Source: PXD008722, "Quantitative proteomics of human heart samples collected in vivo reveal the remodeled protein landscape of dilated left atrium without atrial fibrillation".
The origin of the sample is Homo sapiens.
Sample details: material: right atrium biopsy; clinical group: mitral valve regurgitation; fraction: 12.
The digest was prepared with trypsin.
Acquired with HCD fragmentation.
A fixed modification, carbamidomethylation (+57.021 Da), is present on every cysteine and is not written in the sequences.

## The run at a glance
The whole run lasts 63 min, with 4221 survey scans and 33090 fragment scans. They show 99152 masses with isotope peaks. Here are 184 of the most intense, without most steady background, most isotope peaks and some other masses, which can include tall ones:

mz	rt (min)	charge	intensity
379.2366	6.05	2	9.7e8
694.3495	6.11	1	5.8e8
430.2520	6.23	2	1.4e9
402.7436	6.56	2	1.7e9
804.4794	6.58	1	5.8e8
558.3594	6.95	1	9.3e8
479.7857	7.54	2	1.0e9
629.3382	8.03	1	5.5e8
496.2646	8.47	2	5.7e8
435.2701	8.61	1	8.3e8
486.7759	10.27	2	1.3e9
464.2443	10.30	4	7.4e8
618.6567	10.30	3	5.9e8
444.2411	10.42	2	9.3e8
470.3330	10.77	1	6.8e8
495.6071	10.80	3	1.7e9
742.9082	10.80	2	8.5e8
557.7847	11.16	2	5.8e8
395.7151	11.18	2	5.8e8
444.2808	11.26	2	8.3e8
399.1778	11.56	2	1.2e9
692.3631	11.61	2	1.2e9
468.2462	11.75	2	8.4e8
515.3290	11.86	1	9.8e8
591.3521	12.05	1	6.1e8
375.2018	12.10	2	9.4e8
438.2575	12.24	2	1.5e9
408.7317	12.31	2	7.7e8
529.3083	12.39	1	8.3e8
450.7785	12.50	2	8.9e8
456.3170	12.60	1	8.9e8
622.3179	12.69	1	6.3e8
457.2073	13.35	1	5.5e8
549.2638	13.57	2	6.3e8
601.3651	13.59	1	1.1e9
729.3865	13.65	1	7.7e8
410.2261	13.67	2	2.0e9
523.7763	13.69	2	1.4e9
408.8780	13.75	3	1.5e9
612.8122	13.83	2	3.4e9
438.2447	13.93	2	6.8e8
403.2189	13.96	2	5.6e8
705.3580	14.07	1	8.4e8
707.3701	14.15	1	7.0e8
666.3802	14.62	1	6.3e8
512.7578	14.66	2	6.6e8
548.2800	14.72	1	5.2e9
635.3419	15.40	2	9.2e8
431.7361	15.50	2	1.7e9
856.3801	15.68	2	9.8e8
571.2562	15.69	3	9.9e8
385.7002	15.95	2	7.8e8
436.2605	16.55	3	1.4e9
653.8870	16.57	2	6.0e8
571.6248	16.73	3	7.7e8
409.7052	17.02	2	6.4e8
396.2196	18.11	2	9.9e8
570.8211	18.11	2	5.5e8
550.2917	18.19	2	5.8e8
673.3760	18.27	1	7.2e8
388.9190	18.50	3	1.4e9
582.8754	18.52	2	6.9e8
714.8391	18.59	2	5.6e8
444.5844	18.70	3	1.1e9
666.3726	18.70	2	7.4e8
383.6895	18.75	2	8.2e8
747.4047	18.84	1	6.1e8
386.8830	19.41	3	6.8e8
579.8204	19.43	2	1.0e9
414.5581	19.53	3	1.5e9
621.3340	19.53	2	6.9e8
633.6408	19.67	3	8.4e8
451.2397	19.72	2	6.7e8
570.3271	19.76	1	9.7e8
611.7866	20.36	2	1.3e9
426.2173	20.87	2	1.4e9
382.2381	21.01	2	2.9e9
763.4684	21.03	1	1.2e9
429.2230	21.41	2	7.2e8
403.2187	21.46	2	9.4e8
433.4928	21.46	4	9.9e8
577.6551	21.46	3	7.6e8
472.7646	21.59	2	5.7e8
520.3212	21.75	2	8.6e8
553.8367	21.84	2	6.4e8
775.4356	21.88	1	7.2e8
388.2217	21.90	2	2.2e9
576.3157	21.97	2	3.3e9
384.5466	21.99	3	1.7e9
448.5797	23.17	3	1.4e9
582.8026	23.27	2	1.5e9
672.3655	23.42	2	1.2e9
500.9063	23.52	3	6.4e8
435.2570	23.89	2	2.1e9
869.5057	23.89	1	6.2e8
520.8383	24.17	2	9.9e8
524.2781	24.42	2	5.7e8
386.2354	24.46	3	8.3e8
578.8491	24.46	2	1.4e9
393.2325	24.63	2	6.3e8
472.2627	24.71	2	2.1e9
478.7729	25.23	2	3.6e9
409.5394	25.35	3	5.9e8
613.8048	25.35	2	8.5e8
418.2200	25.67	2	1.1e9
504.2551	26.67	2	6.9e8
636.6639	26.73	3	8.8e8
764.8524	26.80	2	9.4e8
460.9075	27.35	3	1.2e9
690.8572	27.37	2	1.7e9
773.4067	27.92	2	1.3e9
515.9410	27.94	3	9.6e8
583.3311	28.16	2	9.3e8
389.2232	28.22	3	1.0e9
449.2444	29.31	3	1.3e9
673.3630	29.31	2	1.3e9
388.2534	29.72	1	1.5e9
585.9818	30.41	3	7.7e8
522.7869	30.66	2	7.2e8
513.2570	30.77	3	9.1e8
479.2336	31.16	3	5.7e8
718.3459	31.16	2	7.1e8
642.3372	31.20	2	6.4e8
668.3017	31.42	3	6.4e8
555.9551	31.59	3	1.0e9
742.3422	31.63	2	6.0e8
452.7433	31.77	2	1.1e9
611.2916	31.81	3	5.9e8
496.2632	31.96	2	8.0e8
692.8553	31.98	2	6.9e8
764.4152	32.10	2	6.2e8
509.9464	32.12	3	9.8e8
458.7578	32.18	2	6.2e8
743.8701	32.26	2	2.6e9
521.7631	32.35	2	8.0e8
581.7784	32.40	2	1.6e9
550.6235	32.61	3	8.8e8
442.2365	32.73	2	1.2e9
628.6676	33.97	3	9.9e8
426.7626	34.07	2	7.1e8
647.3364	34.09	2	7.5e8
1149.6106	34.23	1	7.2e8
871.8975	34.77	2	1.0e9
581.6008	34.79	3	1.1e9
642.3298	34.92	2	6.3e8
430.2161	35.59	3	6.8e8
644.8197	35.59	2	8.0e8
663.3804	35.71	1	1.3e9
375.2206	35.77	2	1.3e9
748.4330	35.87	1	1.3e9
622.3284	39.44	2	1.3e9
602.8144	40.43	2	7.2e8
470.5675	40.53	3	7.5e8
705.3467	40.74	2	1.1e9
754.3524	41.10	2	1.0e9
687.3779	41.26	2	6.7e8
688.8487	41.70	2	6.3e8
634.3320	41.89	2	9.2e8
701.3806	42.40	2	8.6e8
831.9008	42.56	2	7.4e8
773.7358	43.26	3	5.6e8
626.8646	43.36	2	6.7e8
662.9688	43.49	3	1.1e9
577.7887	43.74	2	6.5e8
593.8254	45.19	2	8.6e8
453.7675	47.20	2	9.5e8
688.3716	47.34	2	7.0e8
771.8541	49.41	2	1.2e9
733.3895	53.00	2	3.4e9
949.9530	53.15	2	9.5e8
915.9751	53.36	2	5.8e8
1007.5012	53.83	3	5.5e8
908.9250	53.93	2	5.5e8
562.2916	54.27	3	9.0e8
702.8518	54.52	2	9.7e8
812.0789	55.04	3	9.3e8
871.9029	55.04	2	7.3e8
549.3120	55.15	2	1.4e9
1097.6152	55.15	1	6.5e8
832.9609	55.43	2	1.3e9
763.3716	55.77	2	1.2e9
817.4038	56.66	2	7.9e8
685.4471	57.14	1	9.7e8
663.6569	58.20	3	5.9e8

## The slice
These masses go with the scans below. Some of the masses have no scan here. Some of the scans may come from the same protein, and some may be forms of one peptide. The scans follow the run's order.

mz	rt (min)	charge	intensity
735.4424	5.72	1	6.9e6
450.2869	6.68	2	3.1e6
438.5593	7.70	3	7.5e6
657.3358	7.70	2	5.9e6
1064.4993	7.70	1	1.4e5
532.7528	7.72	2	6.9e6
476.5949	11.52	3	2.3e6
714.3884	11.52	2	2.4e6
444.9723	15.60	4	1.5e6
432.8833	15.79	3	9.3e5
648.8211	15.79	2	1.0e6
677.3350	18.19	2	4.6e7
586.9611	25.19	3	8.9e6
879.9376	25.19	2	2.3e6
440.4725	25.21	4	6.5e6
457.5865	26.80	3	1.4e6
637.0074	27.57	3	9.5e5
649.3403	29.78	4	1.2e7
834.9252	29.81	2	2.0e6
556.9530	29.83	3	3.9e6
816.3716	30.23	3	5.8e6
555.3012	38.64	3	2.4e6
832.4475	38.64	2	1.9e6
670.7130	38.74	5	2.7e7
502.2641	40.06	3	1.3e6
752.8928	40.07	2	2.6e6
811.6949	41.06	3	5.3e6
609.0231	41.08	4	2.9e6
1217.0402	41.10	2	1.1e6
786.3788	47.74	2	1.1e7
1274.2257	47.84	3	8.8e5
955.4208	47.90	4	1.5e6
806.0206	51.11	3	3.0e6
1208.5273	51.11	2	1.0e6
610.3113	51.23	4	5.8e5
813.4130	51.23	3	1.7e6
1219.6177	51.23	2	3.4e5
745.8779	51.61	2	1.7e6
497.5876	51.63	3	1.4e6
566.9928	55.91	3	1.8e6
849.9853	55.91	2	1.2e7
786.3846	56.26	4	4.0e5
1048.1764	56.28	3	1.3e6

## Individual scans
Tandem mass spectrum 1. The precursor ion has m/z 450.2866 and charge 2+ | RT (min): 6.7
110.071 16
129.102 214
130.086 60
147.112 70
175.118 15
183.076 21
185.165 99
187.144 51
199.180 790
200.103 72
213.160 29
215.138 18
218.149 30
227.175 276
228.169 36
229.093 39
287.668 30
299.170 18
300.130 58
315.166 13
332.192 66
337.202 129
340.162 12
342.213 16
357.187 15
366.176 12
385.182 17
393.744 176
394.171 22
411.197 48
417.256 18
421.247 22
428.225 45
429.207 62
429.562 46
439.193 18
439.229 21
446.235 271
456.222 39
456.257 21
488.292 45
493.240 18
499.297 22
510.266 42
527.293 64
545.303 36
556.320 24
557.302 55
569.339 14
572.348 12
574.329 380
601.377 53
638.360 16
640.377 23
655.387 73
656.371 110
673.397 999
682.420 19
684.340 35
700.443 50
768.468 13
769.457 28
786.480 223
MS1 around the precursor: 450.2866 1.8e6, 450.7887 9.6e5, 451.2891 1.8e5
Top hit: IIVKNNAK
How sure: 99%
Close rivals: nothing close
Source protein: cAMP-dependent protein kinase type II-alpha regulatory subunit (PRKAR2A, P13861) (or a close relative)
Fragment annotation: 147.11 (y1); 218.15 (y2); 332.19 (y3); 446.24 (y4); 574.33 (y5); 287.67 (y5^2); 673.40 (y6); 337.20 (y6^2); 786.48 (y7); 393.74 (y7^2); 227.18 (b2); 682.42 (b6); 129.10 (y1-H2O); 130.09 (y1-NH3); 315.17 (y3-NH3); 428.23 (y4-H2O); 429.21 (y4-NH3); 557.30 (y5-NH3); 656.37 (y6-NH3); 769.46 (y7-NH3); 199.18 (a2); 185.17 (IV-CO internal); 213.16 (IV internal); 228.17 (VK internal); 229.09 (NN internal); 300.13 (NNA internal); 342.21 (VKN internal); 357.19 (KNN internal); 456.26 (VKNN internal)

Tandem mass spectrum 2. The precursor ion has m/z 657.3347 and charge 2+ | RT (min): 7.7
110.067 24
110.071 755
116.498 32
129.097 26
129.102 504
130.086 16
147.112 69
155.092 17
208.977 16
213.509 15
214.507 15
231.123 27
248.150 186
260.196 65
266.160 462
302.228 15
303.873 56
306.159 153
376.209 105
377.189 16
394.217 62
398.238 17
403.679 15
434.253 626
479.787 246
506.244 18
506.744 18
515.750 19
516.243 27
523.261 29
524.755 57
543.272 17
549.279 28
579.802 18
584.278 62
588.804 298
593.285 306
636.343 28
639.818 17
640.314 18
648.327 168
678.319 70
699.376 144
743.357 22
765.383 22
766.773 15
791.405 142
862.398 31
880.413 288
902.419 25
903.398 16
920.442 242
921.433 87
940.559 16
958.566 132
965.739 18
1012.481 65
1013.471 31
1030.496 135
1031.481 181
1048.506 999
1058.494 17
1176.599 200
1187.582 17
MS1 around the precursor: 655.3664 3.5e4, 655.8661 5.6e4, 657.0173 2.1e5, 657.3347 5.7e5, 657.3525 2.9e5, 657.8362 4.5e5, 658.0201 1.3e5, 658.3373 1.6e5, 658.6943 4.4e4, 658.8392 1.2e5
Top hit: HKQELEDMRK
How sure: 99%
Close rivals: nothing close
Source protein: Coiled-coil domain-containing protein 91 (CCDC91, Q7Z6B0)
Fragment annotation: 147.11 (y1); 434.25 (y3); 549.28 (y4); 678.32 (y5); 791.41 (y6); 920.44 (y7); 1048.51 (y8); 524.76 (y8^2); 1176.60 (y9); 588.80 (y9^2); 266.16 (b2); 394.22 (b3); 523.26 (b4); 636.34 (b5); 765.38 (b6); 880.41 (b7); 584.28 (b9^2); 129.10 (y1-H2O); 130.09 (y1-NH3); 1030.50 (y8-H2O); 1031.48 (y8-NH3); 515.75 (y8-H2O^2); 516.24 (y8-NH3^2); 579.80 (y9-H2O^2); 248.15 (b2-H2O); 376.21 (b3-H2O); 377.19 (b3-NH3); 862.40 (b7-H2O); 648.33 (precursor-H2O^2); 110.07 (immonium H)

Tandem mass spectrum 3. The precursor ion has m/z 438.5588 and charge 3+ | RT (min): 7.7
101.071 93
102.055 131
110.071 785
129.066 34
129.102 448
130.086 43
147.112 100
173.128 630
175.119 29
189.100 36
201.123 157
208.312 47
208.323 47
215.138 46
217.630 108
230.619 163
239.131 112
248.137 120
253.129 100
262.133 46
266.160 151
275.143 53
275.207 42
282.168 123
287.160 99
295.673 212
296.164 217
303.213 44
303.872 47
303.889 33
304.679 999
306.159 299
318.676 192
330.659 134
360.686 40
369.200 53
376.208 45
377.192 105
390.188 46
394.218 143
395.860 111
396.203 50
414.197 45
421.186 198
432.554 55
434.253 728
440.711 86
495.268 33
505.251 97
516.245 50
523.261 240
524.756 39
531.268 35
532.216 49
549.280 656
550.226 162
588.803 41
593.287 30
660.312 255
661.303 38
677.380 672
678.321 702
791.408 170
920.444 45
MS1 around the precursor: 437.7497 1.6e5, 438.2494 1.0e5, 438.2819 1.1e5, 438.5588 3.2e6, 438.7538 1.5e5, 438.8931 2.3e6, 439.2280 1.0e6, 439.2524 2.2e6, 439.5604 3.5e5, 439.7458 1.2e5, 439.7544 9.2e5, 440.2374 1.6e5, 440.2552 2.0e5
Same neutral mass as scan 2, at another charge and at about the same time. Recurring here: that scan's y1, y3, y4, y5, y6, y7, y8^2 and y9^2.
Top hit: HKQELEDMRK
How sure: 99%
Close rivals: nothing close
Source protein: Coiled-coil domain-containing protein 91 (CCDC91, Q7Z6B0)
Fragment annotation: 147.11 (y1); 303.21 (y2); 434.25 (y3); 217.63 (y3^2); 549.28 (y4); 275.14 (y4^2); 678.32 (y5); 791.41 (y6); 396.20 (y6^2); 920.44 (y7); 524.76 (y8^2); 588.80 (y9^2); 266.16 (b2); 394.22 (b3); 523.26 (b4); 262.13 (b4^2); 318.68 (b5^2); 440.71 (b7^2); 129.10 (y1-H2O); 130.09 (y1-NH3); 531.27 (y4-H2O); 660.31 (y5-H2O); 330.66 (y5-H2O^2); 516.25 (y8-NH3^2); 376.21 (b3-H2O); 377.19 (b3-NH3); 189.10 (b3-NH3^2); 505.25 (b4-H2O); 253.13 (b4-H2O^2); 495.27 (a4); 432.55 (precursor-H2O^3); 532.22 (EDMR internal); 101.07 (immonium Q); 102.06 (immonium E); 110.07 (immonium H)

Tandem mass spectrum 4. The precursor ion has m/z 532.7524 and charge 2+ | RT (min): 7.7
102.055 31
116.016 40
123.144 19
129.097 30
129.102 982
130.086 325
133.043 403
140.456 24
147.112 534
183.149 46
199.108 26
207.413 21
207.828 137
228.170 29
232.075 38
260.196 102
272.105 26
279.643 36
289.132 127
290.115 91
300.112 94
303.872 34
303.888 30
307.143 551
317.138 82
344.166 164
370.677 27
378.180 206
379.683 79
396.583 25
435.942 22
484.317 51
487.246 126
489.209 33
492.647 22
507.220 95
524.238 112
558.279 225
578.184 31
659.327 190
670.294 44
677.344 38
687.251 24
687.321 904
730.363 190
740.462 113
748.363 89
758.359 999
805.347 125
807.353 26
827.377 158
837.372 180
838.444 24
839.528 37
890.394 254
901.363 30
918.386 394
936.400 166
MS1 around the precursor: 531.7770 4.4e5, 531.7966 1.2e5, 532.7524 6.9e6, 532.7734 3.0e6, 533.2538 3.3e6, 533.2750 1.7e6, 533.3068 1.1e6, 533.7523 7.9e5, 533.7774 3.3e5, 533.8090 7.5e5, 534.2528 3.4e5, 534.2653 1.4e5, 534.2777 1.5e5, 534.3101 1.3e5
Top hit: CRLQEACK
How sure: 99%
Close rivals: nothing close
Source protein: cAMP-dependent protein kinase type II-alpha regulatory subunit (PRKAR2A, P13861)
Fragment annotation: 147.11 (y1); 307.14 (y2); 378.18 (y3); 507.22 (y4); 748.36 (y6); 317.14 (b2); 558.28 (b4); 279.64 (b4^2); 687.32 (b5); 344.17 (b5^2); 758.36 (b6); 379.68 (b6^2); 918.39 (b7); 129.10 (y1-H2O); 130.09 (y1-NH3); 289.13 (y2-H2O); 290.12 (y2-NH3); 489.21 (y4-H2O); 300.11 (b2-NH3); 670.29 (b5-NH3); 370.68 (b6-H2O^2); 901.36 (b7-NH3); 133.04 (a1); 659.33 (a5); 730.36 (a6); 890.39 (a7); 524.24 (precursor-NH3^2); 232.08 (AC internal); 102.06 (immonium E)

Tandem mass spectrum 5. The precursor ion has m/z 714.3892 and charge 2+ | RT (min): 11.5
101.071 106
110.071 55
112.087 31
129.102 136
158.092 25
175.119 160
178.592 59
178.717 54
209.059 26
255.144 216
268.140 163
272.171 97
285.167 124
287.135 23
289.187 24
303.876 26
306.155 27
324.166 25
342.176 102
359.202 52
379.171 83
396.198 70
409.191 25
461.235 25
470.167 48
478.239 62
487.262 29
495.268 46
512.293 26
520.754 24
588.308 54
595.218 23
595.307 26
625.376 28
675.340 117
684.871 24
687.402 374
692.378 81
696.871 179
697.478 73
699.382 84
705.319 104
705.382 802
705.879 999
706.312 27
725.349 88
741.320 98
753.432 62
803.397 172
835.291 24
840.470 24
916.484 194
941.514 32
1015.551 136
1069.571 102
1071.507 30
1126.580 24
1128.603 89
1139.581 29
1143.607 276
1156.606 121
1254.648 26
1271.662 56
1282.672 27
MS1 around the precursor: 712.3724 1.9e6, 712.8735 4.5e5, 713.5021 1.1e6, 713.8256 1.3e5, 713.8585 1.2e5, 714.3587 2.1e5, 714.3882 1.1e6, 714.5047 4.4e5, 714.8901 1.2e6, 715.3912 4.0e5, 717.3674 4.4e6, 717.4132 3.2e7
Top hit: QRQVLQSTQSPR
How sure: 99%
Close rivals: nothing close
Source protein: PALM2-AKAP2 fusion protein (PALM2AKAP2, Q9Y2D5)
Fragment annotation: 175.12 (y1); 272.17 (y2); 359.20 (y3); 487.26 (y4); 588.31 (y5); 675.34 (y6); 803.40 (y7); 916.48 (y8); 1015.55 (y9); 1143.61 (y10); 285.17 (b2); 512.29 (b4); 625.38 (b5); 753.43 (b6); 840.47 (b7); 941.51 (b8); 1069.57 (b9); 1156.61 (b10); 158.09 (y1-NH3); 255.14 (y2-NH3); 342.18 (y3-NH3); 1126.58 (y10-NH3); 1282.67 (y11-NH3); 268.14 (b2-NH3); 396.20 (b3-NH3); 495.27 (b4-NH3); 1139.58 (b10-NH3); 101.07 (a1); 1128.60 (a10); 705.38 (precursor-H2O^2); 705.88 (precursor-NH3^2); 112.09 (immonium R-NH3)

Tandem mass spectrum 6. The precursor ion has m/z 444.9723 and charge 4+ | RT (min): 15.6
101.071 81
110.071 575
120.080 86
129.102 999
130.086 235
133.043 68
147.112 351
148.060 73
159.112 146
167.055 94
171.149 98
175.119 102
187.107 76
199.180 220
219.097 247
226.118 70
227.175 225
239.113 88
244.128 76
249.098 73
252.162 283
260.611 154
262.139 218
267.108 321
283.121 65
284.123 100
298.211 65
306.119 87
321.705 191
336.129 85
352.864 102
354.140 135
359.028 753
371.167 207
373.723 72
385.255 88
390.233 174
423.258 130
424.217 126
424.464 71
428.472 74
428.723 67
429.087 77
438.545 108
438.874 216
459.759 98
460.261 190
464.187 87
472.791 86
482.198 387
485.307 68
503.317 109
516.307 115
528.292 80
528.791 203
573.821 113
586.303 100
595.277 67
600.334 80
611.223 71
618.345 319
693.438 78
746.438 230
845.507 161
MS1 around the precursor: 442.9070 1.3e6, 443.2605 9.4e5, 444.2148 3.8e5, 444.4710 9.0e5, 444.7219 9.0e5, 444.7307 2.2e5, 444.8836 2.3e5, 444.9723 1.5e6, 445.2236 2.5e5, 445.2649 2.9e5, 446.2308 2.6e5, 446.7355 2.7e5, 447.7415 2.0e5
Top hit: HESQM[+15.9949]DSVVKDLKDK isolated at M+2
How sure: 99%
Close rivals: nothing close
Source protein: Receptor expression-enhancing protein 5 (REEP5, Q00765)
Fragment annotation: 147.11 (y1); 262.14 (y2); 390.23 (y3); 503.32 (y4); 252.16 (y4^2); 618.35 (y5); 746.44 (y6); 373.72 (y6^2); 845.51 (y7); 423.26 (y7^2); 472.79 (y8^2); 516.31 (y9^2); 573.82 (y10^2); 267.11 (b2); 354.14 (b3); 482.20 (b4); 129.10 (y1-H2O); 130.09 (y1-NH3); 244.13 (y2-H2O); 187.11 (y3-NH3^2); 485.31 (y4-H2O); 600.33 (y5-H2O); 249.10 (b2-H2O); 336.13 (b3-H2O); 464.19 (b4-H2O); 611.22 (b5-H2O); 306.12 (b5-H2O^2); 239.11 (a2); 428.47 (precursor-CH4SO^4); 101.07 (immonium Q); 110.07 (immonium H); 428.72 (precursor-CH4SO^4 13C)

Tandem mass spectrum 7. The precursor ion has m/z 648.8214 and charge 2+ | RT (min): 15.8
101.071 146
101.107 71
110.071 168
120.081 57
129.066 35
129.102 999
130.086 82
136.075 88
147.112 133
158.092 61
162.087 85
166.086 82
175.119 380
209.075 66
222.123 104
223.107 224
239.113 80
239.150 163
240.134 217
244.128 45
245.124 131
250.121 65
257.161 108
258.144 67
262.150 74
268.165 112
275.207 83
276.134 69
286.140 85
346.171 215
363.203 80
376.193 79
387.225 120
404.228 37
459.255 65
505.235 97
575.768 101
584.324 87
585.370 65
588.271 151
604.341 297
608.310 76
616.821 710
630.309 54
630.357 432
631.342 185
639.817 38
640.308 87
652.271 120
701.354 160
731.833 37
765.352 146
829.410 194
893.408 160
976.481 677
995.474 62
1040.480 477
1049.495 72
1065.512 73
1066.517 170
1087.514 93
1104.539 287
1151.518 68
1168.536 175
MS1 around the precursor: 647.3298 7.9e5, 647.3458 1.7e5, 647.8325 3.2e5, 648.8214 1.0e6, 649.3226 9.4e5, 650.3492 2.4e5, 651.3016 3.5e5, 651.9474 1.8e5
Top hit: KQFQLM[+15.9949]ENSR
How sure: 99%
Close rivals: nothing close
Source protein: PALM2-AKAP2 fusion protein (PALM2AKAP2, Q9Y2D5)
Fragment annotation: 175.12 (y1); 262.15 (y2); 376.19 (y3); 505.24 (y4); 652.27 (y5); 765.35 (y6); 893.41 (y7); 1040.48 (y8); 1168.54 (y9); 257.16 (b2); 404.23 (b3); 158.09 (y1-NH3); 245.12 (y2-NH3); 588.27 (y5-CH4SO); 701.35 (y6-CH4SO); 829.41 (y7-CH4SO); 976.48 (y8-CH4SO); 1104.54 (y9-CH4SO); 1151.52 (y9-NH3); 575.77 (y9-H2O^2); 239.15 (b2-H2O); 240.13 (b2-NH3); 101.11 (a1); 616.82 (precursor-CH4SO^2); 639.82 (precursor-H2O^2); 640.31 (precursor-NH3^2); 101.07 (immonium Q); 120.08 (immonium F)

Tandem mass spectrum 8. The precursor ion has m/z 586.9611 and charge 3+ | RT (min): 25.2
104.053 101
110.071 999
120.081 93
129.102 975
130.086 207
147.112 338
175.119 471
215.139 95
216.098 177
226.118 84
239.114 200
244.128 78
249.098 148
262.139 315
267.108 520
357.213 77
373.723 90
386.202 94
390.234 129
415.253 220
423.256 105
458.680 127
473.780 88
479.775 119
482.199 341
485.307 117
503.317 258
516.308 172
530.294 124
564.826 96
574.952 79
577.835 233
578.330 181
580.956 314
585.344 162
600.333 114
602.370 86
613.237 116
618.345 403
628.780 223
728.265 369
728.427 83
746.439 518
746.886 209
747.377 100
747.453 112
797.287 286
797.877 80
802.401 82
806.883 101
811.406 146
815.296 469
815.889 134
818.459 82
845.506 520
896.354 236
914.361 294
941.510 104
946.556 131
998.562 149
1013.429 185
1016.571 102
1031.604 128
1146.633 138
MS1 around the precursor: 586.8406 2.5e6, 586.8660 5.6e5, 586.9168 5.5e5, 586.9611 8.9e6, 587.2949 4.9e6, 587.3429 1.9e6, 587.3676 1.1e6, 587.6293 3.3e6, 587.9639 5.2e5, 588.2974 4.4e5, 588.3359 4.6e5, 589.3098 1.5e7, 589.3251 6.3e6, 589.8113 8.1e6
Top hit: HESQMDSVVKDLKDK
How sure: 99%
Close rivals: nothing close
Source protein: Receptor expression-enhancing protein 5 (REEP5, Q00765)
Fragment annotation: 147.11 (y1); 262.14 (y2); 390.23 (y3); 503.32 (y4); 618.35 (y5); 746.44 (y6); 373.72 (y6^2); 845.51 (y7); 423.26 (y7^2); 1031.60 (y9); 516.31 (y9^2); 1146.63 (y10); 746.89 (y13^2); 811.41 (y14^2); 267.11 (b2); 482.20 (b4); 613.24 (b5); 728.27 (b6); 815.30 (b7); 914.36 (b8); 1013.43 (b9); 628.78 (b11^2); 806.88 (b14^2); 129.10 (y1-H2O); 130.09 (y1-NH3); 244.13 (y2-H2O); 485.31 (y4-H2O); 600.33 (y5-H2O); 728.43 (y6-H2O); 802.40 (y14-H2O^2); 249.10 (b2-H2O); 797.29 (b7-H2O); 896.35 (b8-H2O); 797.88 (b14-H2O^2); 239.11 (a2); 580.96 (precursor-H2O^3); 216.10 (SQ internal); 357.21 (KDL internal); 104.05 (immonium M); 110.07 (immonium H)

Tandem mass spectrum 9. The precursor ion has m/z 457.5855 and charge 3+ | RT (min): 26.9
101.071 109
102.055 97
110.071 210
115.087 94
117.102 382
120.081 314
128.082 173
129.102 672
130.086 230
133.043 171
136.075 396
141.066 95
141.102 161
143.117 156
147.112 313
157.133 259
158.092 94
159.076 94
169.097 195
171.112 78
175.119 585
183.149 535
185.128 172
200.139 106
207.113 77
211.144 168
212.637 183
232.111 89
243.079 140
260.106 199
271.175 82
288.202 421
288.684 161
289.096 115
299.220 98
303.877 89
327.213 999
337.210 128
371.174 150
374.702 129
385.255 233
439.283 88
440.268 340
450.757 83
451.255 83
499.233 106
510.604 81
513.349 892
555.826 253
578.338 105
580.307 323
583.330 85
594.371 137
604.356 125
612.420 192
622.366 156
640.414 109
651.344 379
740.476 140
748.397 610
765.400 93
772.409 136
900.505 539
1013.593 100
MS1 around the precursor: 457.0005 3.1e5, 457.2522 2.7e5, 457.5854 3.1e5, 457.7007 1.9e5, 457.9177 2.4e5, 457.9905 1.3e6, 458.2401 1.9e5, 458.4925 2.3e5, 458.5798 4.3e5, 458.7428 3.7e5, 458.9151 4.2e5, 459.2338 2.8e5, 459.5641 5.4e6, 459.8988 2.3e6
Top hit: VCPICQVPIRK isolated at M+1
How sure: 99%
Close rivals: nothing close
Source protein: NFX1-type zinc finger-containing protein 1 (ZNFX1, Q9P2E3)
Fragment annotation: 147.11 (y1); 513.35 (y4); 612.42 (y5); 740.48 (y6); 900.51 (y7); 450.76 (y7^2); 1013.59 (y8); 555.83 (y9^2); 260.11 (b2); 129.10 (y1-H2O); 130.09 (y1-NH3); 200.14 (y3-NH3^2); 232.11 (a2); 371.17 (CPI internal); 499.23 (PICQ internal); 101.07 (immonium Q); 133.04 (immonium C(cam)); 451.26 (y7^2 13C)

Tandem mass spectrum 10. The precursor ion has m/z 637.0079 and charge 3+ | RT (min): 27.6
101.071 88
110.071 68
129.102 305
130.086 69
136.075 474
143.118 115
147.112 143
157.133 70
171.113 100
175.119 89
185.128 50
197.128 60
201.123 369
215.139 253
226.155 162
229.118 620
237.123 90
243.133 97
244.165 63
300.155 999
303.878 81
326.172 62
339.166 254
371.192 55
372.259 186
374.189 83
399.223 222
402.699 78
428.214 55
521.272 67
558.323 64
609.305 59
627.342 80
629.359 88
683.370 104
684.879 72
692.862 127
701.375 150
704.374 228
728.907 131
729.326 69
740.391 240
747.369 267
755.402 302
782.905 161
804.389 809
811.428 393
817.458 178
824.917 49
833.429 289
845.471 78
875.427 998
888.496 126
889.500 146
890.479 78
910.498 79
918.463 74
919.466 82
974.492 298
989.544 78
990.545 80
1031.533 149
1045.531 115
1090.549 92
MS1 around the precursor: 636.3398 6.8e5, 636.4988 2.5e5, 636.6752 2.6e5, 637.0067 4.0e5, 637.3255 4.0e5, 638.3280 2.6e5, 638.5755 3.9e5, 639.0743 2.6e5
Top hit: IIRDEQYTALSNMPKK isolated at M+2
How sure: 98%
Close rivals: nothing close
Source protein: Leucyl-cystinyl aminopeptidase (LNPEP, Q9UIQ6)
Fragment annotation: 147.11 (y1); 372.26 (y3); 704.37 (y6); 817.46 (y7); 888.50 (y8); 989.54 (y9); 627.34 (b5); 755.40 (b6); 918.46 (b7); 1090.55 (b9); 129.10 (y1-H2O); 130.09 (y1-NH3); 101.07 (immonium Q); 136.08 (immonium Y); 889.50 (y8 13C); 919.47 (b7 13C); 990.55 (y9 13C)

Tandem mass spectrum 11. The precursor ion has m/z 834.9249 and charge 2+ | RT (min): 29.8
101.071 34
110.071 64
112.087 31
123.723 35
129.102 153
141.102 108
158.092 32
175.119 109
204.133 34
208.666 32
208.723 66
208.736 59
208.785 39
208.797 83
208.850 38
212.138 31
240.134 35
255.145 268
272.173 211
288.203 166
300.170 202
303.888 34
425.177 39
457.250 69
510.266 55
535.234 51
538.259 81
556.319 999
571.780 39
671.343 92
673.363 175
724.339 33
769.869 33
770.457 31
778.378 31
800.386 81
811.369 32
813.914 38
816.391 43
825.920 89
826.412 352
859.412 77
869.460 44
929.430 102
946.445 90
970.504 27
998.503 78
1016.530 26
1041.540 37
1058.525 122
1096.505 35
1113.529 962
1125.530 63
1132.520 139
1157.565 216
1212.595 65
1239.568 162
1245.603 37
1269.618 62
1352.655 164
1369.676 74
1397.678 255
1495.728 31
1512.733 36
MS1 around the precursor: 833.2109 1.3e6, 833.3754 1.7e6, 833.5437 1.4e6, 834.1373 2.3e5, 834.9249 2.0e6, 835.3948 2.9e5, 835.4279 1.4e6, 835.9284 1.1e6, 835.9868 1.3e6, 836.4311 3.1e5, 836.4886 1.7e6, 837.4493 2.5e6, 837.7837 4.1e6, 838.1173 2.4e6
Top hit: IWLNGREEDVGQPR
How sure: 99%
Close rivals: nothing close
Source protein: Diphosphomevalonate decarboxylase (MVD, P53602)
Fragment annotation: 175.12 (y1); 272.17 (y2); 457.25 (y4); 556.32 (y5); 671.34 (y6); 800.39 (y7); 929.43 (y8); 571.78 (y10^2); 1369.68 (y12); 778.38 (y13^2); 300.17 (b2); 869.46 (b7); 998.50 (b8); 1113.53 (b9); 1212.60 (b10); 1269.62 (b11); 1397.68 (b12); 158.09 (y1-NH3); 255.15 (y2-NH3); 1125.53 (y10-NH3); 1239.57 (y11-NH3); 1352.66 (y12-NH3); 769.87 (y13-NH3^2); 510.27 (b4-NH3); 1096.51 (b9-NH3); 970.50 (a8); 825.92 (precursor-H2O^2); 826.41 (precursor-NH3^2); 101.07 (immonium Q); 112.09 (immonium R-NH3)

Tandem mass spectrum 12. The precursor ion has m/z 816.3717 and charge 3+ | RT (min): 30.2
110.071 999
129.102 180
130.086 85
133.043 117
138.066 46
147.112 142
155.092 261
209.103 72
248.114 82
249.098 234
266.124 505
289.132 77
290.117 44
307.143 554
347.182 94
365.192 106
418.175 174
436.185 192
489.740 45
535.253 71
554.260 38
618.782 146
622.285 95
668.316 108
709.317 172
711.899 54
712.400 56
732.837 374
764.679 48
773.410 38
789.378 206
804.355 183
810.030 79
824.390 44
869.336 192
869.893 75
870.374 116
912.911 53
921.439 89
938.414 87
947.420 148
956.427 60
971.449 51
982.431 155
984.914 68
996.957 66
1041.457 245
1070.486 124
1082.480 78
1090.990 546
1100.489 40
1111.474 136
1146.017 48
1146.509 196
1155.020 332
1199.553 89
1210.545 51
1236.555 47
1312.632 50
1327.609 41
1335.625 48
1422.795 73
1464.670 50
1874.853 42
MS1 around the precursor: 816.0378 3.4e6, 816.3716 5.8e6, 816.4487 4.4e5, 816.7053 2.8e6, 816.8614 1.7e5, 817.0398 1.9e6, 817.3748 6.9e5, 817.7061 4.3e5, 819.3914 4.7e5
Top hit: unknown

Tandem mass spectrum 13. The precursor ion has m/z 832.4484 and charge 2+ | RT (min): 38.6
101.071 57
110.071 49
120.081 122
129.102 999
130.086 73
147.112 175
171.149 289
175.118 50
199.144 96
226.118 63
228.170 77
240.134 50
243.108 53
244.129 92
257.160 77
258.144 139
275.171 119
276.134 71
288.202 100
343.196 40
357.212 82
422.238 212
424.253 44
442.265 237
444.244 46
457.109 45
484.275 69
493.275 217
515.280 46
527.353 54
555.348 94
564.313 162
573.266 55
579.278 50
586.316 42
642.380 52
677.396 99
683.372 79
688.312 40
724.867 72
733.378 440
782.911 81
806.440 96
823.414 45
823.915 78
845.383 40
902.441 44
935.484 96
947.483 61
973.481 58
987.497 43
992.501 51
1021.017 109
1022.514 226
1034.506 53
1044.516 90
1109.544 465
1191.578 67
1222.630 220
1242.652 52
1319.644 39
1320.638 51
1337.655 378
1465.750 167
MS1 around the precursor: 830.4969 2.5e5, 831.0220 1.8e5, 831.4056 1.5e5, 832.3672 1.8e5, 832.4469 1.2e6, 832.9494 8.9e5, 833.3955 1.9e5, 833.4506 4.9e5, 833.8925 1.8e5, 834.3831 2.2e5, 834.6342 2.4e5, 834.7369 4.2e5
Top hit: VVKDLSSEELAAFQK
How sure: 99%
Close rivals: nothing close
Source protein: Large ribosomal subunit protein uL11m (MRPL11, Q9Y3B7)
Fragment annotation: 147.11 (y1); 275.17 (y2); 422.24 (y3); 493.28 (y4); 564.31 (y5); 677.40 (y6); 806.44 (y7); 935.48 (y8); 1022.51 (y9); 1109.54 (y10); 1222.63 (y11); 1337.66 (y12); 1465.75 (y13); 733.38 (y13^2); 782.91 (y14^2); 199.14 (b2); 442.27 (b4); 555.35 (b5); 642.38 (b6); 987.50 (b9); 586.32 (b11^2); 1242.65 (b12); 129.10 (y1-H2O); 130.09 (y1-NH3); 257.16 (y2-H2O); 258.14 (y2-NH3); 1319.64 (y12-H2O); 1320.64 (y12-NH3); 724.87 (y13-NH3^2); 424.25 (b4-H2O); 171.15 (a2); 527.35 (a5); 228.17 (VK internal); 244.13 (KD internal); 276.13 (FQ internal); 343.20 (VKD internal); 357.21 (KDL internal); 444.24 (KDLS internal); 101.07 (immonium Q); 120.08 (immonium F)

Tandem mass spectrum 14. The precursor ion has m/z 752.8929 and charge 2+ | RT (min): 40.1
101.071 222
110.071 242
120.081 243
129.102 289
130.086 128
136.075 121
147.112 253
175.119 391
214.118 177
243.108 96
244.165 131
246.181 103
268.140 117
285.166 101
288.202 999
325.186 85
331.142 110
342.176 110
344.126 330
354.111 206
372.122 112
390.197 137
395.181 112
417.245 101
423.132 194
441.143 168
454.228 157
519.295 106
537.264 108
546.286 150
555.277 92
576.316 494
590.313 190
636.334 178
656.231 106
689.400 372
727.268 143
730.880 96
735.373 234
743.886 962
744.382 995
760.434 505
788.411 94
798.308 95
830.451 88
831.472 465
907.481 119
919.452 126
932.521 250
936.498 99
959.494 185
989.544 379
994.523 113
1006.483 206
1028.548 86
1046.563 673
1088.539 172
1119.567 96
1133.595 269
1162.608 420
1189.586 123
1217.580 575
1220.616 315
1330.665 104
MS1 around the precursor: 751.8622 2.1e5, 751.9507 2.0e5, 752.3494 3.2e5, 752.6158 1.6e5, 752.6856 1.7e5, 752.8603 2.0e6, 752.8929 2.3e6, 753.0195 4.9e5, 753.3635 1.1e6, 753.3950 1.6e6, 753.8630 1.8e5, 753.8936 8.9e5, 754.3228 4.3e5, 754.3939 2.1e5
Top hit: QRTLSMIEEEIR
How sure: 99%
Close rivals: nothing close
Source protein: PALM2-AKAP2 fusion protein (PALM2AKAP2, Q9Y2D5)
Fragment annotation: 175.12 (y1); 288.20 (y2); 417.25 (y3); 546.29 (y4); 788.41 (y6); 919.45 (y7); 1006.48 (y8); 1119.57 (y9); 1220.62 (y10); 285.17 (b2); 830.45 (b7); 959.49 (b8); 1088.54 (b9); 1217.58 (b10); 1330.67 (b11); 268.14 (b2-NH3); 101.07 (a1); 1189.59 (a10); 743.89 (precursor-H2O^2); 744.38 (precursor-NH3^2)

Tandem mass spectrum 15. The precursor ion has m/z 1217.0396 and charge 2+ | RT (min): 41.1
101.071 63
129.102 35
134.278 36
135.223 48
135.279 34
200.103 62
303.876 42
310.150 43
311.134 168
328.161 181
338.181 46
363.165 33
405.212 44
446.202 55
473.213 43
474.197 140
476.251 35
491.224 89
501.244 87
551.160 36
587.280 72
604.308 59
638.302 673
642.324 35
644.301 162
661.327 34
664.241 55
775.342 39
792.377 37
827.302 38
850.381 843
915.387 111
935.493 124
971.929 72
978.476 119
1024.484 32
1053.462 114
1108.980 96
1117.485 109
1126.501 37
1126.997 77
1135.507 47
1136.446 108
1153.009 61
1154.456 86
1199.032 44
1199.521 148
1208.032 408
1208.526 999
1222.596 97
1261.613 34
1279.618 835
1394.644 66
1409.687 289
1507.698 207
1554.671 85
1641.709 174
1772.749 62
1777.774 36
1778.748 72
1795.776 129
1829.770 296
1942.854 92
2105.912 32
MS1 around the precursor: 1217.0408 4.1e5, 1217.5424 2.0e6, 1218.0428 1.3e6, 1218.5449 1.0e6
Top hit: QAQYLGMSCDGPFKPDHYRY
How sure: 99%
Close rivals: nothing close
Source protein: Adenosylhomocysteinase (AHCY, P23526)
Fragment annotation: 338.18 (y2); 501.24 (y3); 638.30 (y4); 850.38 (y6); 978.48 (y7); 1222.60 (y9); 1279.62 (y10); 1394.64 (y11); 1554.67 (y12); 1641.71 (y13); 1772.75 (y14); 1829.77 (y15); 915.39 (y15^2); 1942.85 (y16); 971.93 (y16^2); 2105.91 (y17); 1053.46 (y17^2); 1117.49 (y18^2); 1153.01 (y19^2); 200.10 (b2); 328.16 (b3); 491.22 (b4); 604.31 (b5); 661.33 (b6); 1154.46 (b10); 1795.78 (b16); 1126.50 (b19^2); 1261.61 (y10-H2O); 1108.98 (y18-NH3^2); 310.15 (b3-H2O); 311.13 (b3-NH3); 473.21 (b4-H2O); 474.20 (b4-NH3); 587.28 (b5-NH3); 644.30 (b6-NH3); 775.34 (b7-NH3); 1136.45 (b10-H2O); 1777.77 (b16-H2O); 1778.75 (b16-NH3); 101.07 (a1); 1208.03 (precursor-H2O^2); 1208.53 (precursor-NH3^2); 363.17 (AQY internal); 405.21 (QYL internal); 476.25 (AQYL internal); 1127.00 (b19^2 13C)

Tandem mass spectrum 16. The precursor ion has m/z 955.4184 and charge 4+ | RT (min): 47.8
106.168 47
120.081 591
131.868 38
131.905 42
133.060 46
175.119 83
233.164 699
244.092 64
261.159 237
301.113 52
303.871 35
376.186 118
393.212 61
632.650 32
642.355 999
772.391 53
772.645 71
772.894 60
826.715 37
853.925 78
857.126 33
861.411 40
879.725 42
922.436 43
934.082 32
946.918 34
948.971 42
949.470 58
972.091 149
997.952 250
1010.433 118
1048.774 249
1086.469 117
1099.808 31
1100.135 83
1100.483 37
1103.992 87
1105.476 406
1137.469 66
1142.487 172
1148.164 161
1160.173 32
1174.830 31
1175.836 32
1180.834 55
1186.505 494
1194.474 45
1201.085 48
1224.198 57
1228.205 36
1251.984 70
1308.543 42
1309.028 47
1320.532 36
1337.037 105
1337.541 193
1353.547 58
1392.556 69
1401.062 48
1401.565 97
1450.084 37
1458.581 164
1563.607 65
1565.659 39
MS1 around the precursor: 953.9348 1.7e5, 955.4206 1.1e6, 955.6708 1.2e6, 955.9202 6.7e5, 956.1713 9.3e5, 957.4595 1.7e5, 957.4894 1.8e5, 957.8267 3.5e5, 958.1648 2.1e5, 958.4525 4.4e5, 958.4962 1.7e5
Top hit: FLDQGLDDNYCRN[+0.9840]PDGSERPWCYTTDPQIER
How sure: 10%
Close rivals: FLDQGLDDNYCRNPDGSERPWCYTTDPQIER isolated at M+1, probability 10%; FLDQGLDDN[+0.9840]YCRNPDGSERPWCYTTDPQIER, probability 10%; FLDQ[+0.9840]GLDDNYCRNPDGSERPWCYTTDPQIER, probability 5%; something else, probability 65%
Source protein: Putative macrophage stimulating 1-like protein (MST1L, Q2TV78) (or a close relative), if the peptide is right
Fragment annotation, taking the likeliest candidate: 175.12 (y1); 642.36 (y5); 861.41 (y13^2); 997.95 (y16^2); 1103.99 (y18^2); 261.16 (b2); 376.19 (b3); 233.16 (a2); 244.09 (DQ internal); 301.11 (DQG internal); 120.08 (immonium F)

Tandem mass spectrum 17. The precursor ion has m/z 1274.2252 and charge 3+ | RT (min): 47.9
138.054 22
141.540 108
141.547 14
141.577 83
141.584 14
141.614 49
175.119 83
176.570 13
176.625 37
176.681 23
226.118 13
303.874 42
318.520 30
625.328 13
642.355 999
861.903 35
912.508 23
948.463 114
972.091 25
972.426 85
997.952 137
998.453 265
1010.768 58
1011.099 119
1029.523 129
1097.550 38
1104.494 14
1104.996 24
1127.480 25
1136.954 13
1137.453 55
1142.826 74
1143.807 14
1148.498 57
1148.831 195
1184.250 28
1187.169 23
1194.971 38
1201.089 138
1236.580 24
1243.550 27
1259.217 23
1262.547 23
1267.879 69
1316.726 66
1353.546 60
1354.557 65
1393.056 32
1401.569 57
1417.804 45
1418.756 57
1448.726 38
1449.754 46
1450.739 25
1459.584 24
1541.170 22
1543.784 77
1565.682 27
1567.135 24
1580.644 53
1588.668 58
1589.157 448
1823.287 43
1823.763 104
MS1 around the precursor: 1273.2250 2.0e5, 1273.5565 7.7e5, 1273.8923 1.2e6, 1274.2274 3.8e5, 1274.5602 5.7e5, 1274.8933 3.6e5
Top hit: FLDQGLDDNYCRNPDGSERPWCYTTDPQIER isolated at M+3
How sure: 50%
Close rivals: something else, probability 50%
Source protein: Putative macrophage stimulating 1-like protein (MST1L, Q2TV78) (or a close relative), if the peptide is right
Fragment annotation: 175.12 (y1); 642.36 (y5); 997.95 (y16^2); 1823.76 (b15); 1588.67 (b26^2); 625.33 (y5-NH3); 998.45 (y16^2 13C); 1589.16 (b26^2 13C)

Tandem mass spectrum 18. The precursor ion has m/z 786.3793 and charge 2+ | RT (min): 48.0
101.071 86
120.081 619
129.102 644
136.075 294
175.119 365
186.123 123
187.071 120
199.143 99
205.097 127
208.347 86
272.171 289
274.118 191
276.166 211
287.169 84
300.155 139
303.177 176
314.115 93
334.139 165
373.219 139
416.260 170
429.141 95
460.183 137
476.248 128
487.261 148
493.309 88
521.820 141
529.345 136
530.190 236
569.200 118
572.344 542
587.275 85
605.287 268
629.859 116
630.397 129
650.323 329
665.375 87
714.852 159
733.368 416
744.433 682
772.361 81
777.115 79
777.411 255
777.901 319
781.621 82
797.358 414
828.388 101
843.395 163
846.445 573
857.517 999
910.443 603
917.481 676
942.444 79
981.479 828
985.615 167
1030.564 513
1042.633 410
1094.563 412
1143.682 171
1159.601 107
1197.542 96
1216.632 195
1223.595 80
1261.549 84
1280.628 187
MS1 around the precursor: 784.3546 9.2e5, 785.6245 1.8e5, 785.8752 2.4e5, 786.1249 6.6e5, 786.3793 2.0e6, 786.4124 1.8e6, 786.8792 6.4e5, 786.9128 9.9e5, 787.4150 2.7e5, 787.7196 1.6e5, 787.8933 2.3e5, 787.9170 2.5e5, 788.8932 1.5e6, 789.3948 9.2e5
Top hit: GSFGELALM[+15.9949]YNTPR
How sure: 99%
Close rivals: nothing close
Source protein: cAMP-dependent protein kinase type II-alpha regulatory subunit (PRKAR2A, P13861) (or a close relative)
Fragment annotation: 175.12 (y1); 272.17 (y2); 373.22 (y3); 487.26 (y4); 650.32 (y5); 797.36 (y6); 910.44 (y7); 981.48 (y8); 1094.56 (y9); 1223.60 (y10); 1280.63 (y11); 846.45 (y7-CH4SO); 917.48 (y8-CH4SO); 1030.56 (y9-CH4SO); 1159.60 (y10-CH4SO); 1216.63 (y11-CH4SO); 274.12 (b3-H2O); 460.18 (b5-H2O); 300.16 (GEL internal); 334.14 (FGE internal); 120.08 (immonium F); 136.08 (immonium Y)

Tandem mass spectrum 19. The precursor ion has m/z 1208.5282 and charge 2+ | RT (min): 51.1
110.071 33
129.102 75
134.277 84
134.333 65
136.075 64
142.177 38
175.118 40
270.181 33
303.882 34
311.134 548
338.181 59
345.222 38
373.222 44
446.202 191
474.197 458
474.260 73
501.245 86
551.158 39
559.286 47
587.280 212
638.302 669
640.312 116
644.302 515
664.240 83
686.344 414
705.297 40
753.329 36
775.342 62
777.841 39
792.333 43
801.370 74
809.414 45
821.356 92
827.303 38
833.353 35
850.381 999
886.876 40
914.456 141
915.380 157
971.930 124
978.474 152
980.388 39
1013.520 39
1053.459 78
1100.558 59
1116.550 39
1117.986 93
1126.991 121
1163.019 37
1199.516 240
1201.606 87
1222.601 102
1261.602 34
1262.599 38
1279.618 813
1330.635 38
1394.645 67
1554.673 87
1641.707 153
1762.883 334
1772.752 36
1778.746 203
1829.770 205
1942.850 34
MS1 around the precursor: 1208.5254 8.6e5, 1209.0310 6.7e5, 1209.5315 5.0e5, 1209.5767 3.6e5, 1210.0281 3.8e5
Against scan 15, this peptide measures about 17.02 Da lighter. Shared peaks include that scan's y12, y13, y14, y15, y15^2, y16, y16^2 and y17^2. Moved by the same mass: that scan's b3 to 311.13, b4 to 474.20, b5 to 587.28, b6 to 644.30, b16 to 1778.75.
Top hit: [-17.0265]-QAQYLGMSCDGPFKPDHYRY
How sure: 99%
Close rivals: nothing close
Source protein: Adenosylhomocysteinase (AHCY, P23526)
Fragment annotation: 338.18 (y2); 501.25 (y3); 638.30 (y4); 753.33 (y5); 850.38 (y6); 978.47 (y7); 1222.60 (y9); 1279.62 (y10); 640.31 (y10^2); 1394.65 (y11); 1554.67 (y12); 777.84 (y12^2); 1641.71 (y13); 821.36 (y13^2); 1772.75 (y14); 886.88 (y14^2); 1829.77 (y15); 915.38 (y15^2); 1942.85 (y16); 971.93 (y16^2); 1053.46 (y17^2); 311.13 (b3); 474.20 (b4); 587.28 (b5); 644.30 (b6); 775.34 (b7); 1778.75 (b16); 1117.99 (b19^2); 833.35 (y6-NH3); 1261.60 (y10-H2O); 1262.60 (y10-NH3); 446.20 (a4); 559.29 (a5); 1199.52 (precursor-H2O^2); 373.22 (PFK internal); 110.07 (immonium H); 136.08 (immonium Y)

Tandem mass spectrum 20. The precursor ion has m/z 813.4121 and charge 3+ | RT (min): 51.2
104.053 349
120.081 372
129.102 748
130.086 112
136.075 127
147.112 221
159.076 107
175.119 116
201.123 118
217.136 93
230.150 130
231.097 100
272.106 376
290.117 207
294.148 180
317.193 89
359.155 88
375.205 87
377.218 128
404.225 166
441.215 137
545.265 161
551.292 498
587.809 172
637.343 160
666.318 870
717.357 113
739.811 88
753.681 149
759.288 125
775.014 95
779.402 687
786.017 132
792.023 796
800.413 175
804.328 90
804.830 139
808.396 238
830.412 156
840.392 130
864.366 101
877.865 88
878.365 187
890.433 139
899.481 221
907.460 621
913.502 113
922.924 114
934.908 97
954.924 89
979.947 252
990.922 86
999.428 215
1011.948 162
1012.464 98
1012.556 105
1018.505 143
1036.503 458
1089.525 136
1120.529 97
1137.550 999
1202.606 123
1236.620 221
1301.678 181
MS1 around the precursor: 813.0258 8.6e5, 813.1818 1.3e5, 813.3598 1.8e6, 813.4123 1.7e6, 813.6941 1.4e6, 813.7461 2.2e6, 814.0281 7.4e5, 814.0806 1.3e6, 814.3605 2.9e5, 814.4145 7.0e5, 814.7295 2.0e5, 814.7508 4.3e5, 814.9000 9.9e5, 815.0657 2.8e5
Top hit: ASMIDKAKEDIVTEQIDFSAAR
How sure: 99%
Close rivals: nothing close
Source protein: PALM2-AKAP2 fusion protein (PALM2AKAP2, Q9Y2D5)
Fragment annotation: 175.12 (y1); 317.19 (y3); 404.23 (y4); 551.29 (y5); 666.32 (y6); 779.40 (y7); 907.46 (y8); 1036.50 (y9); 1137.55 (y10); 1236.62 (y11); 159.08 (b2); 290.12 (b3); 717.36 (b7); 1089.53 (b10); 545.27 (b10^2); 1202.61 (b11); 1301.68 (b12); 830.41 (b15^2); 890.43 (y8-NH3); 1120.53 (y10-NH3); 272.11 (b3-H2O); 201.12 (VT internal); 231.10 (TE internal); 359.16 (TEQ internal); 104.05 (immonium M); 120.08 (immonium F)

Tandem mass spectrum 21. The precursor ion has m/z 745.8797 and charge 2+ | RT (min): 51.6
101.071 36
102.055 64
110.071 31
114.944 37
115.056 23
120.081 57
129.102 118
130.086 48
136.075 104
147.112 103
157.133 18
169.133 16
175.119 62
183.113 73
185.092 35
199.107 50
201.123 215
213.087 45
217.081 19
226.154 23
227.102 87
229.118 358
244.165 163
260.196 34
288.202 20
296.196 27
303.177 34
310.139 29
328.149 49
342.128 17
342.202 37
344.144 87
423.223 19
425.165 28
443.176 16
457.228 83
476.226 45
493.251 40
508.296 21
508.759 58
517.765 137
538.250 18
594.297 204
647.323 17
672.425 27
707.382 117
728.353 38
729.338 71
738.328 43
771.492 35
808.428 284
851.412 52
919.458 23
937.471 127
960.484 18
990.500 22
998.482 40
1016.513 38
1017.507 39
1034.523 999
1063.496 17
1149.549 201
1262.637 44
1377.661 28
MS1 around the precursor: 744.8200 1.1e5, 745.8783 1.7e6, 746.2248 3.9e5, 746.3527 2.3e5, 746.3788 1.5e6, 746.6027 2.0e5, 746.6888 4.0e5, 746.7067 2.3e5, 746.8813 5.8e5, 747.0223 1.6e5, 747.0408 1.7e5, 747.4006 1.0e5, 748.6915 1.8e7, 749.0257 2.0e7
Top hit: LDIDPETITW[+3.9949]QR
How sure: 90%
Close rivals: nothing close
Source protein: C-1-tetrahydrofolate synthase, cytoplasmic (MTHFD1, P11586)
Fragment annotation: 175.12 (y1); 303.18 (y2); 493.25 (y3); 594.30 (y4); 707.38 (y5); 808.43 (y6); 937.47 (y7); 1034.52 (y8); 517.77 (y8^2); 1149.55 (y9); 1262.64 (y10); 1377.66 (y11); 229.12 (b2); 342.20 (b3); 457.23 (b4); 476.23 (y3-NH3); 919.46 (y7-H2O); 1016.51 (y8-H2O); 508.76 (y8-H2O^2); 201.12 (a2); 185.09 (DP-CO internal); 199.11 (PE-CO internal); 213.09 (DP internal); 227.10 (PE internal); 310.14 (PET-H2O internal); 328.15 (PET internal); 342.13 (DPE internal); 344.14 (DID internal); 443.18 (DPET internal); 101.07 (immonium Q); 102.06 (immonium E)

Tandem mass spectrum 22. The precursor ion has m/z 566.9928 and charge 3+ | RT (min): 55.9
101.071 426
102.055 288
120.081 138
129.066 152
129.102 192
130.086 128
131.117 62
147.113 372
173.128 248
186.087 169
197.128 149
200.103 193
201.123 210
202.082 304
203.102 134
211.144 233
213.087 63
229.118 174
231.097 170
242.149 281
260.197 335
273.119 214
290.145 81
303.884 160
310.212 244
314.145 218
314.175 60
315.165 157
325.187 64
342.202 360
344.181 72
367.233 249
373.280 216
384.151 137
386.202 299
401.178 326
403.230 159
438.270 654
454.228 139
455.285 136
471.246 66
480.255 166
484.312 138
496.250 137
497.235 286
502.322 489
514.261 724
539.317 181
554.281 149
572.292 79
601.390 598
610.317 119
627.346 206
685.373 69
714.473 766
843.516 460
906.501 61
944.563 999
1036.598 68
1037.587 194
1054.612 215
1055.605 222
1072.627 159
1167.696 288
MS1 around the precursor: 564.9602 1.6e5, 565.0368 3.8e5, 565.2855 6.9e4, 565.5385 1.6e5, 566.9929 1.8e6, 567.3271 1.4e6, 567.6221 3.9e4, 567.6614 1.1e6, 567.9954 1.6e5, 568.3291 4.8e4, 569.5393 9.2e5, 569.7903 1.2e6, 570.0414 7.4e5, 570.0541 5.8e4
Top hit: ISNAQLQTELVEILK
How sure: 99%
Close rivals: nothing close
Source protein: Cullin-5 (CUL5, Q93034)
Fragment annotation: 147.11 (y1); 260.20 (y2); 373.28 (y3); 502.32 (y4); 601.39 (y5); 714.47 (y6); 843.52 (y7); 944.56 (y8); 1072.63 (y9); 201.12 (b2); 315.17 (b3); 386.20 (b4); 514.26 (b5); 627.35 (b6); 129.10 (y1-H2O); 130.09 (y1-NH3); 484.31 (y4-H2O); 1054.61 (y9-H2O); 1055.61 (y9-NH3); 1167.70 (y10-H2O); 496.25 (b5-H2O); 497.24 (b5-NH3); 610.32 (b6-NH3); 173.13 (a2); 186.09 (NA internal); 200.10 (AQ internal); 202.08 (SN internal); 203.10 (TE-CO internal); 213.09 (TE-H2O internal); 229.12 (VE internal); 231.10 (TE internal); 242.15 (QL internal); 273.12 (SNA internal); 314.15 (NAQ internal); 342.20 (ELV internal); 344.18 (TEL internal); 401.18 (SNAQ internal); 455.29 (LVEI internal); 471.25 (ELVE internal); 101.07 (immonium Q); 102.06 (immonium E)

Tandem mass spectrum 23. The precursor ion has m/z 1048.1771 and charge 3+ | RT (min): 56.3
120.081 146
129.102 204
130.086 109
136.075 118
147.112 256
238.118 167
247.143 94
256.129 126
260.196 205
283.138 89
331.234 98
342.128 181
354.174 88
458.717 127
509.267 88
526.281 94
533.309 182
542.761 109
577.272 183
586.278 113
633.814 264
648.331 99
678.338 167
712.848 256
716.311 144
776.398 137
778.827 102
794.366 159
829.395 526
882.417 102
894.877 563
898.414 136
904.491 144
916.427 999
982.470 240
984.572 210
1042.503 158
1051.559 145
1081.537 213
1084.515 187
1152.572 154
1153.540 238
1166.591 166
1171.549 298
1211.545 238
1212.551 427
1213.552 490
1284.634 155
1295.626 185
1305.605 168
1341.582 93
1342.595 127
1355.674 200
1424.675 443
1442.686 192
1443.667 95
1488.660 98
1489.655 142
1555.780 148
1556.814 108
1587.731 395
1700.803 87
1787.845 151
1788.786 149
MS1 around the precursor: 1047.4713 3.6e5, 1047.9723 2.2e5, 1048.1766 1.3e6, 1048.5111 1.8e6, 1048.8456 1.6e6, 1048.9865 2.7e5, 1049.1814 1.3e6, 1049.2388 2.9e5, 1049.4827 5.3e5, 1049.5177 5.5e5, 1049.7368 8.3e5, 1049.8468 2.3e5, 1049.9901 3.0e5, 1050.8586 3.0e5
Top hit: RANEMNISPASLASLYEEDFKQDMAALK
How sure: 99%
Close rivals: nothing close
Source protein: Probable cysteine--tRNA ligase, mitochondrial (CARS2, Q9HA77)
Fragment annotation: 147.11 (y1); 260.20 (y2); 331.23 (y3); 533.31 (y5); 648.33 (y6); 776.40 (y7); 904.49 (y8); 1051.56 (y9); 526.28 (y9^2); 1166.59 (y10); 1295.63 (y11); 1424.68 (y12); 1587.73 (y13); 794.37 (y13^2); 1700.80 (y14); 1787.85 (y15); 716.31 (b6); 829.40 (b7); 916.43 (b8); 458.72 (b8^2); 1084.52 (b10); 542.76 (b10^2); 1171.55 (b11); 586.28 (b11^2); 1284.63 (b12); 1355.67 (b13); 678.34 (b13^2); 1442.69 (b14); 1555.78 (b15); 1305.61 (b23^2); 129.10 (y1-H2O); 130.09 (y1-NH3); 898.41 (b8-H2O); 1153.54 (b11-H2O); 577.27 (b11-H2O^2); 633.81 (b12-H2O^2); 1042.50 (precursor-NH3^3); 238.12 (SPA-H2O internal); 256.13 (SPA internal); 120.08 (immonium F); 136.08 (immonium Y)

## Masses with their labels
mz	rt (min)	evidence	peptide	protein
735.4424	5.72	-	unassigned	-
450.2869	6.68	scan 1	IIVKNNAK	PRKAR2A (or a close relative)
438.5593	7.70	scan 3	HKQELEDMRK	CCDC91
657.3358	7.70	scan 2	HKQELEDMRK	CCDC91
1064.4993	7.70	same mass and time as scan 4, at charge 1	CRLQEACK	PRKAR2A
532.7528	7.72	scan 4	CRLQEACK	PRKAR2A
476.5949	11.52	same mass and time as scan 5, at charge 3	QRQVLQSTQSPR	PALM2AKAP2
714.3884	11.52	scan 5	QRQVLQSTQSPR	PALM2AKAP2
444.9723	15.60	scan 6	HESQM[+15.9949]DSVVKDLKDK isolated at M+2	REEP5
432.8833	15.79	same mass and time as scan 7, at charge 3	KQFQLM[+15.9949]ENSR	PALM2AKAP2
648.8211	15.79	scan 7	KQFQLM[+15.9949]ENSR	PALM2AKAP2
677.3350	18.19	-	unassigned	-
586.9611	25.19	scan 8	HESQMDSVVKDLKDK	REEP5
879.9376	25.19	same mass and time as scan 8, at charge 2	HESQMDSVVKDLKDK	REEP5
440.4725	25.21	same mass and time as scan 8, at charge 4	HESQMDSVVKDLKDK	REEP5
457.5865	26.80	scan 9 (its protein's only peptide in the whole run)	VCPICQVPIRK isolated at M+1	ZNFX1 (rests on one peptide)
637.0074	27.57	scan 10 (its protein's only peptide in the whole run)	IIRDEQYTALSNMPKK isolated at M+2	LNPEP (rests on one peptide)
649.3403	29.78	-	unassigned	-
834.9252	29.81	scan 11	IWLNGREEDVGQPR	MVD
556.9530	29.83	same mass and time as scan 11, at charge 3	IWLNGREEDVGQPR	MVD
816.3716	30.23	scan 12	unassigned	-
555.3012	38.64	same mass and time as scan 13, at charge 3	VVKDLSSEELAAFQK	MRPL11
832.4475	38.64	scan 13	VVKDLSSEELAAFQK	MRPL11
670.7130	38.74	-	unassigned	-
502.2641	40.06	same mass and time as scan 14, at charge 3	QRTLSMIEEEIR	PALM2AKAP2
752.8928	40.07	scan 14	QRTLSMIEEEIR	PALM2AKAP2
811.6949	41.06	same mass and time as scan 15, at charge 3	QAQYLGMSCDGPFKPDHYRY	AHCY
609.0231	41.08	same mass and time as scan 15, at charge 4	QAQYLGMSCDGPFKPDHYRY	AHCY
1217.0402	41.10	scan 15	QAQYLGMSCDGPFKPDHYRY	AHCY
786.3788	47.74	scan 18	GSFGELALM[+15.9949]YNTPR	PRKAR2A (or a close relative)
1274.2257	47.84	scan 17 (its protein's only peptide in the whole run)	FLDQGLDDNYCRNPDGSERPWCYTTDPQIER isolated at M+3 (uncertain)	MST1L (or a close relative), if the peptide is right (rests on one peptide)
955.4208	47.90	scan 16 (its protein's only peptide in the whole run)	FLDQGLDDNYCRN[+0.9840]PDGSERPWCYTTDPQIER (only a guess)	MST1L (or a close relative), if the peptide is right (rests on one peptide)
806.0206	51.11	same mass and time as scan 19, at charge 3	[-17.0265]-QAQYLGMSCDGPFKPDHYRY	AHCY
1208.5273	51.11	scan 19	[-17.0265]-QAQYLGMSCDGPFKPDHYRY	AHCY
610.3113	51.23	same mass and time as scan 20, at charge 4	ASMIDKAKEDIVTEQIDFSAAR	PALM2AKAP2
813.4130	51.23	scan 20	ASMIDKAKEDIVTEQIDFSAAR	PALM2AKAP2
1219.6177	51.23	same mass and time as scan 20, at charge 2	ASMIDKAKEDIVTEQIDFSAAR	PALM2AKAP2
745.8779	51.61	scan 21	LDIDPETITW[+3.9949]QR	MTHFD1
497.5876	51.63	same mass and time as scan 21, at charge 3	LDIDPETITW[+3.9949]QR	MTHFD1
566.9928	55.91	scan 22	ISNAQLQTELVEILK	CUL5
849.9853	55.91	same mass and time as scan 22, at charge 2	ISNAQLQTELVEILK	CUL5
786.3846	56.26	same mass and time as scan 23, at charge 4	RANEMNISPASLASLYEEDFKQDMAALK	CARS2
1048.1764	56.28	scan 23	RANEMNISPASLASLYEEDFKQDMAALK	CARS2

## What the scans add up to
- Scans 1, 4 and 18: 3 peptides of cAMP-dependent protein kinase type II-alpha regulatory subunit (PRKAR2A, P13861). These scans cover residues 128-135, 204-217 and 240-247 of its 404 residues. 2 of the peptides could also come from a close relative.
- Scans 5, 7, 14 and 20: 4 peptides of PALM2-AKAP2 fusion protein (PALM2AKAP2, Q9Y2D5). These scans cover residues 537-568, 947-958 and 970-981 of its 1103 residues.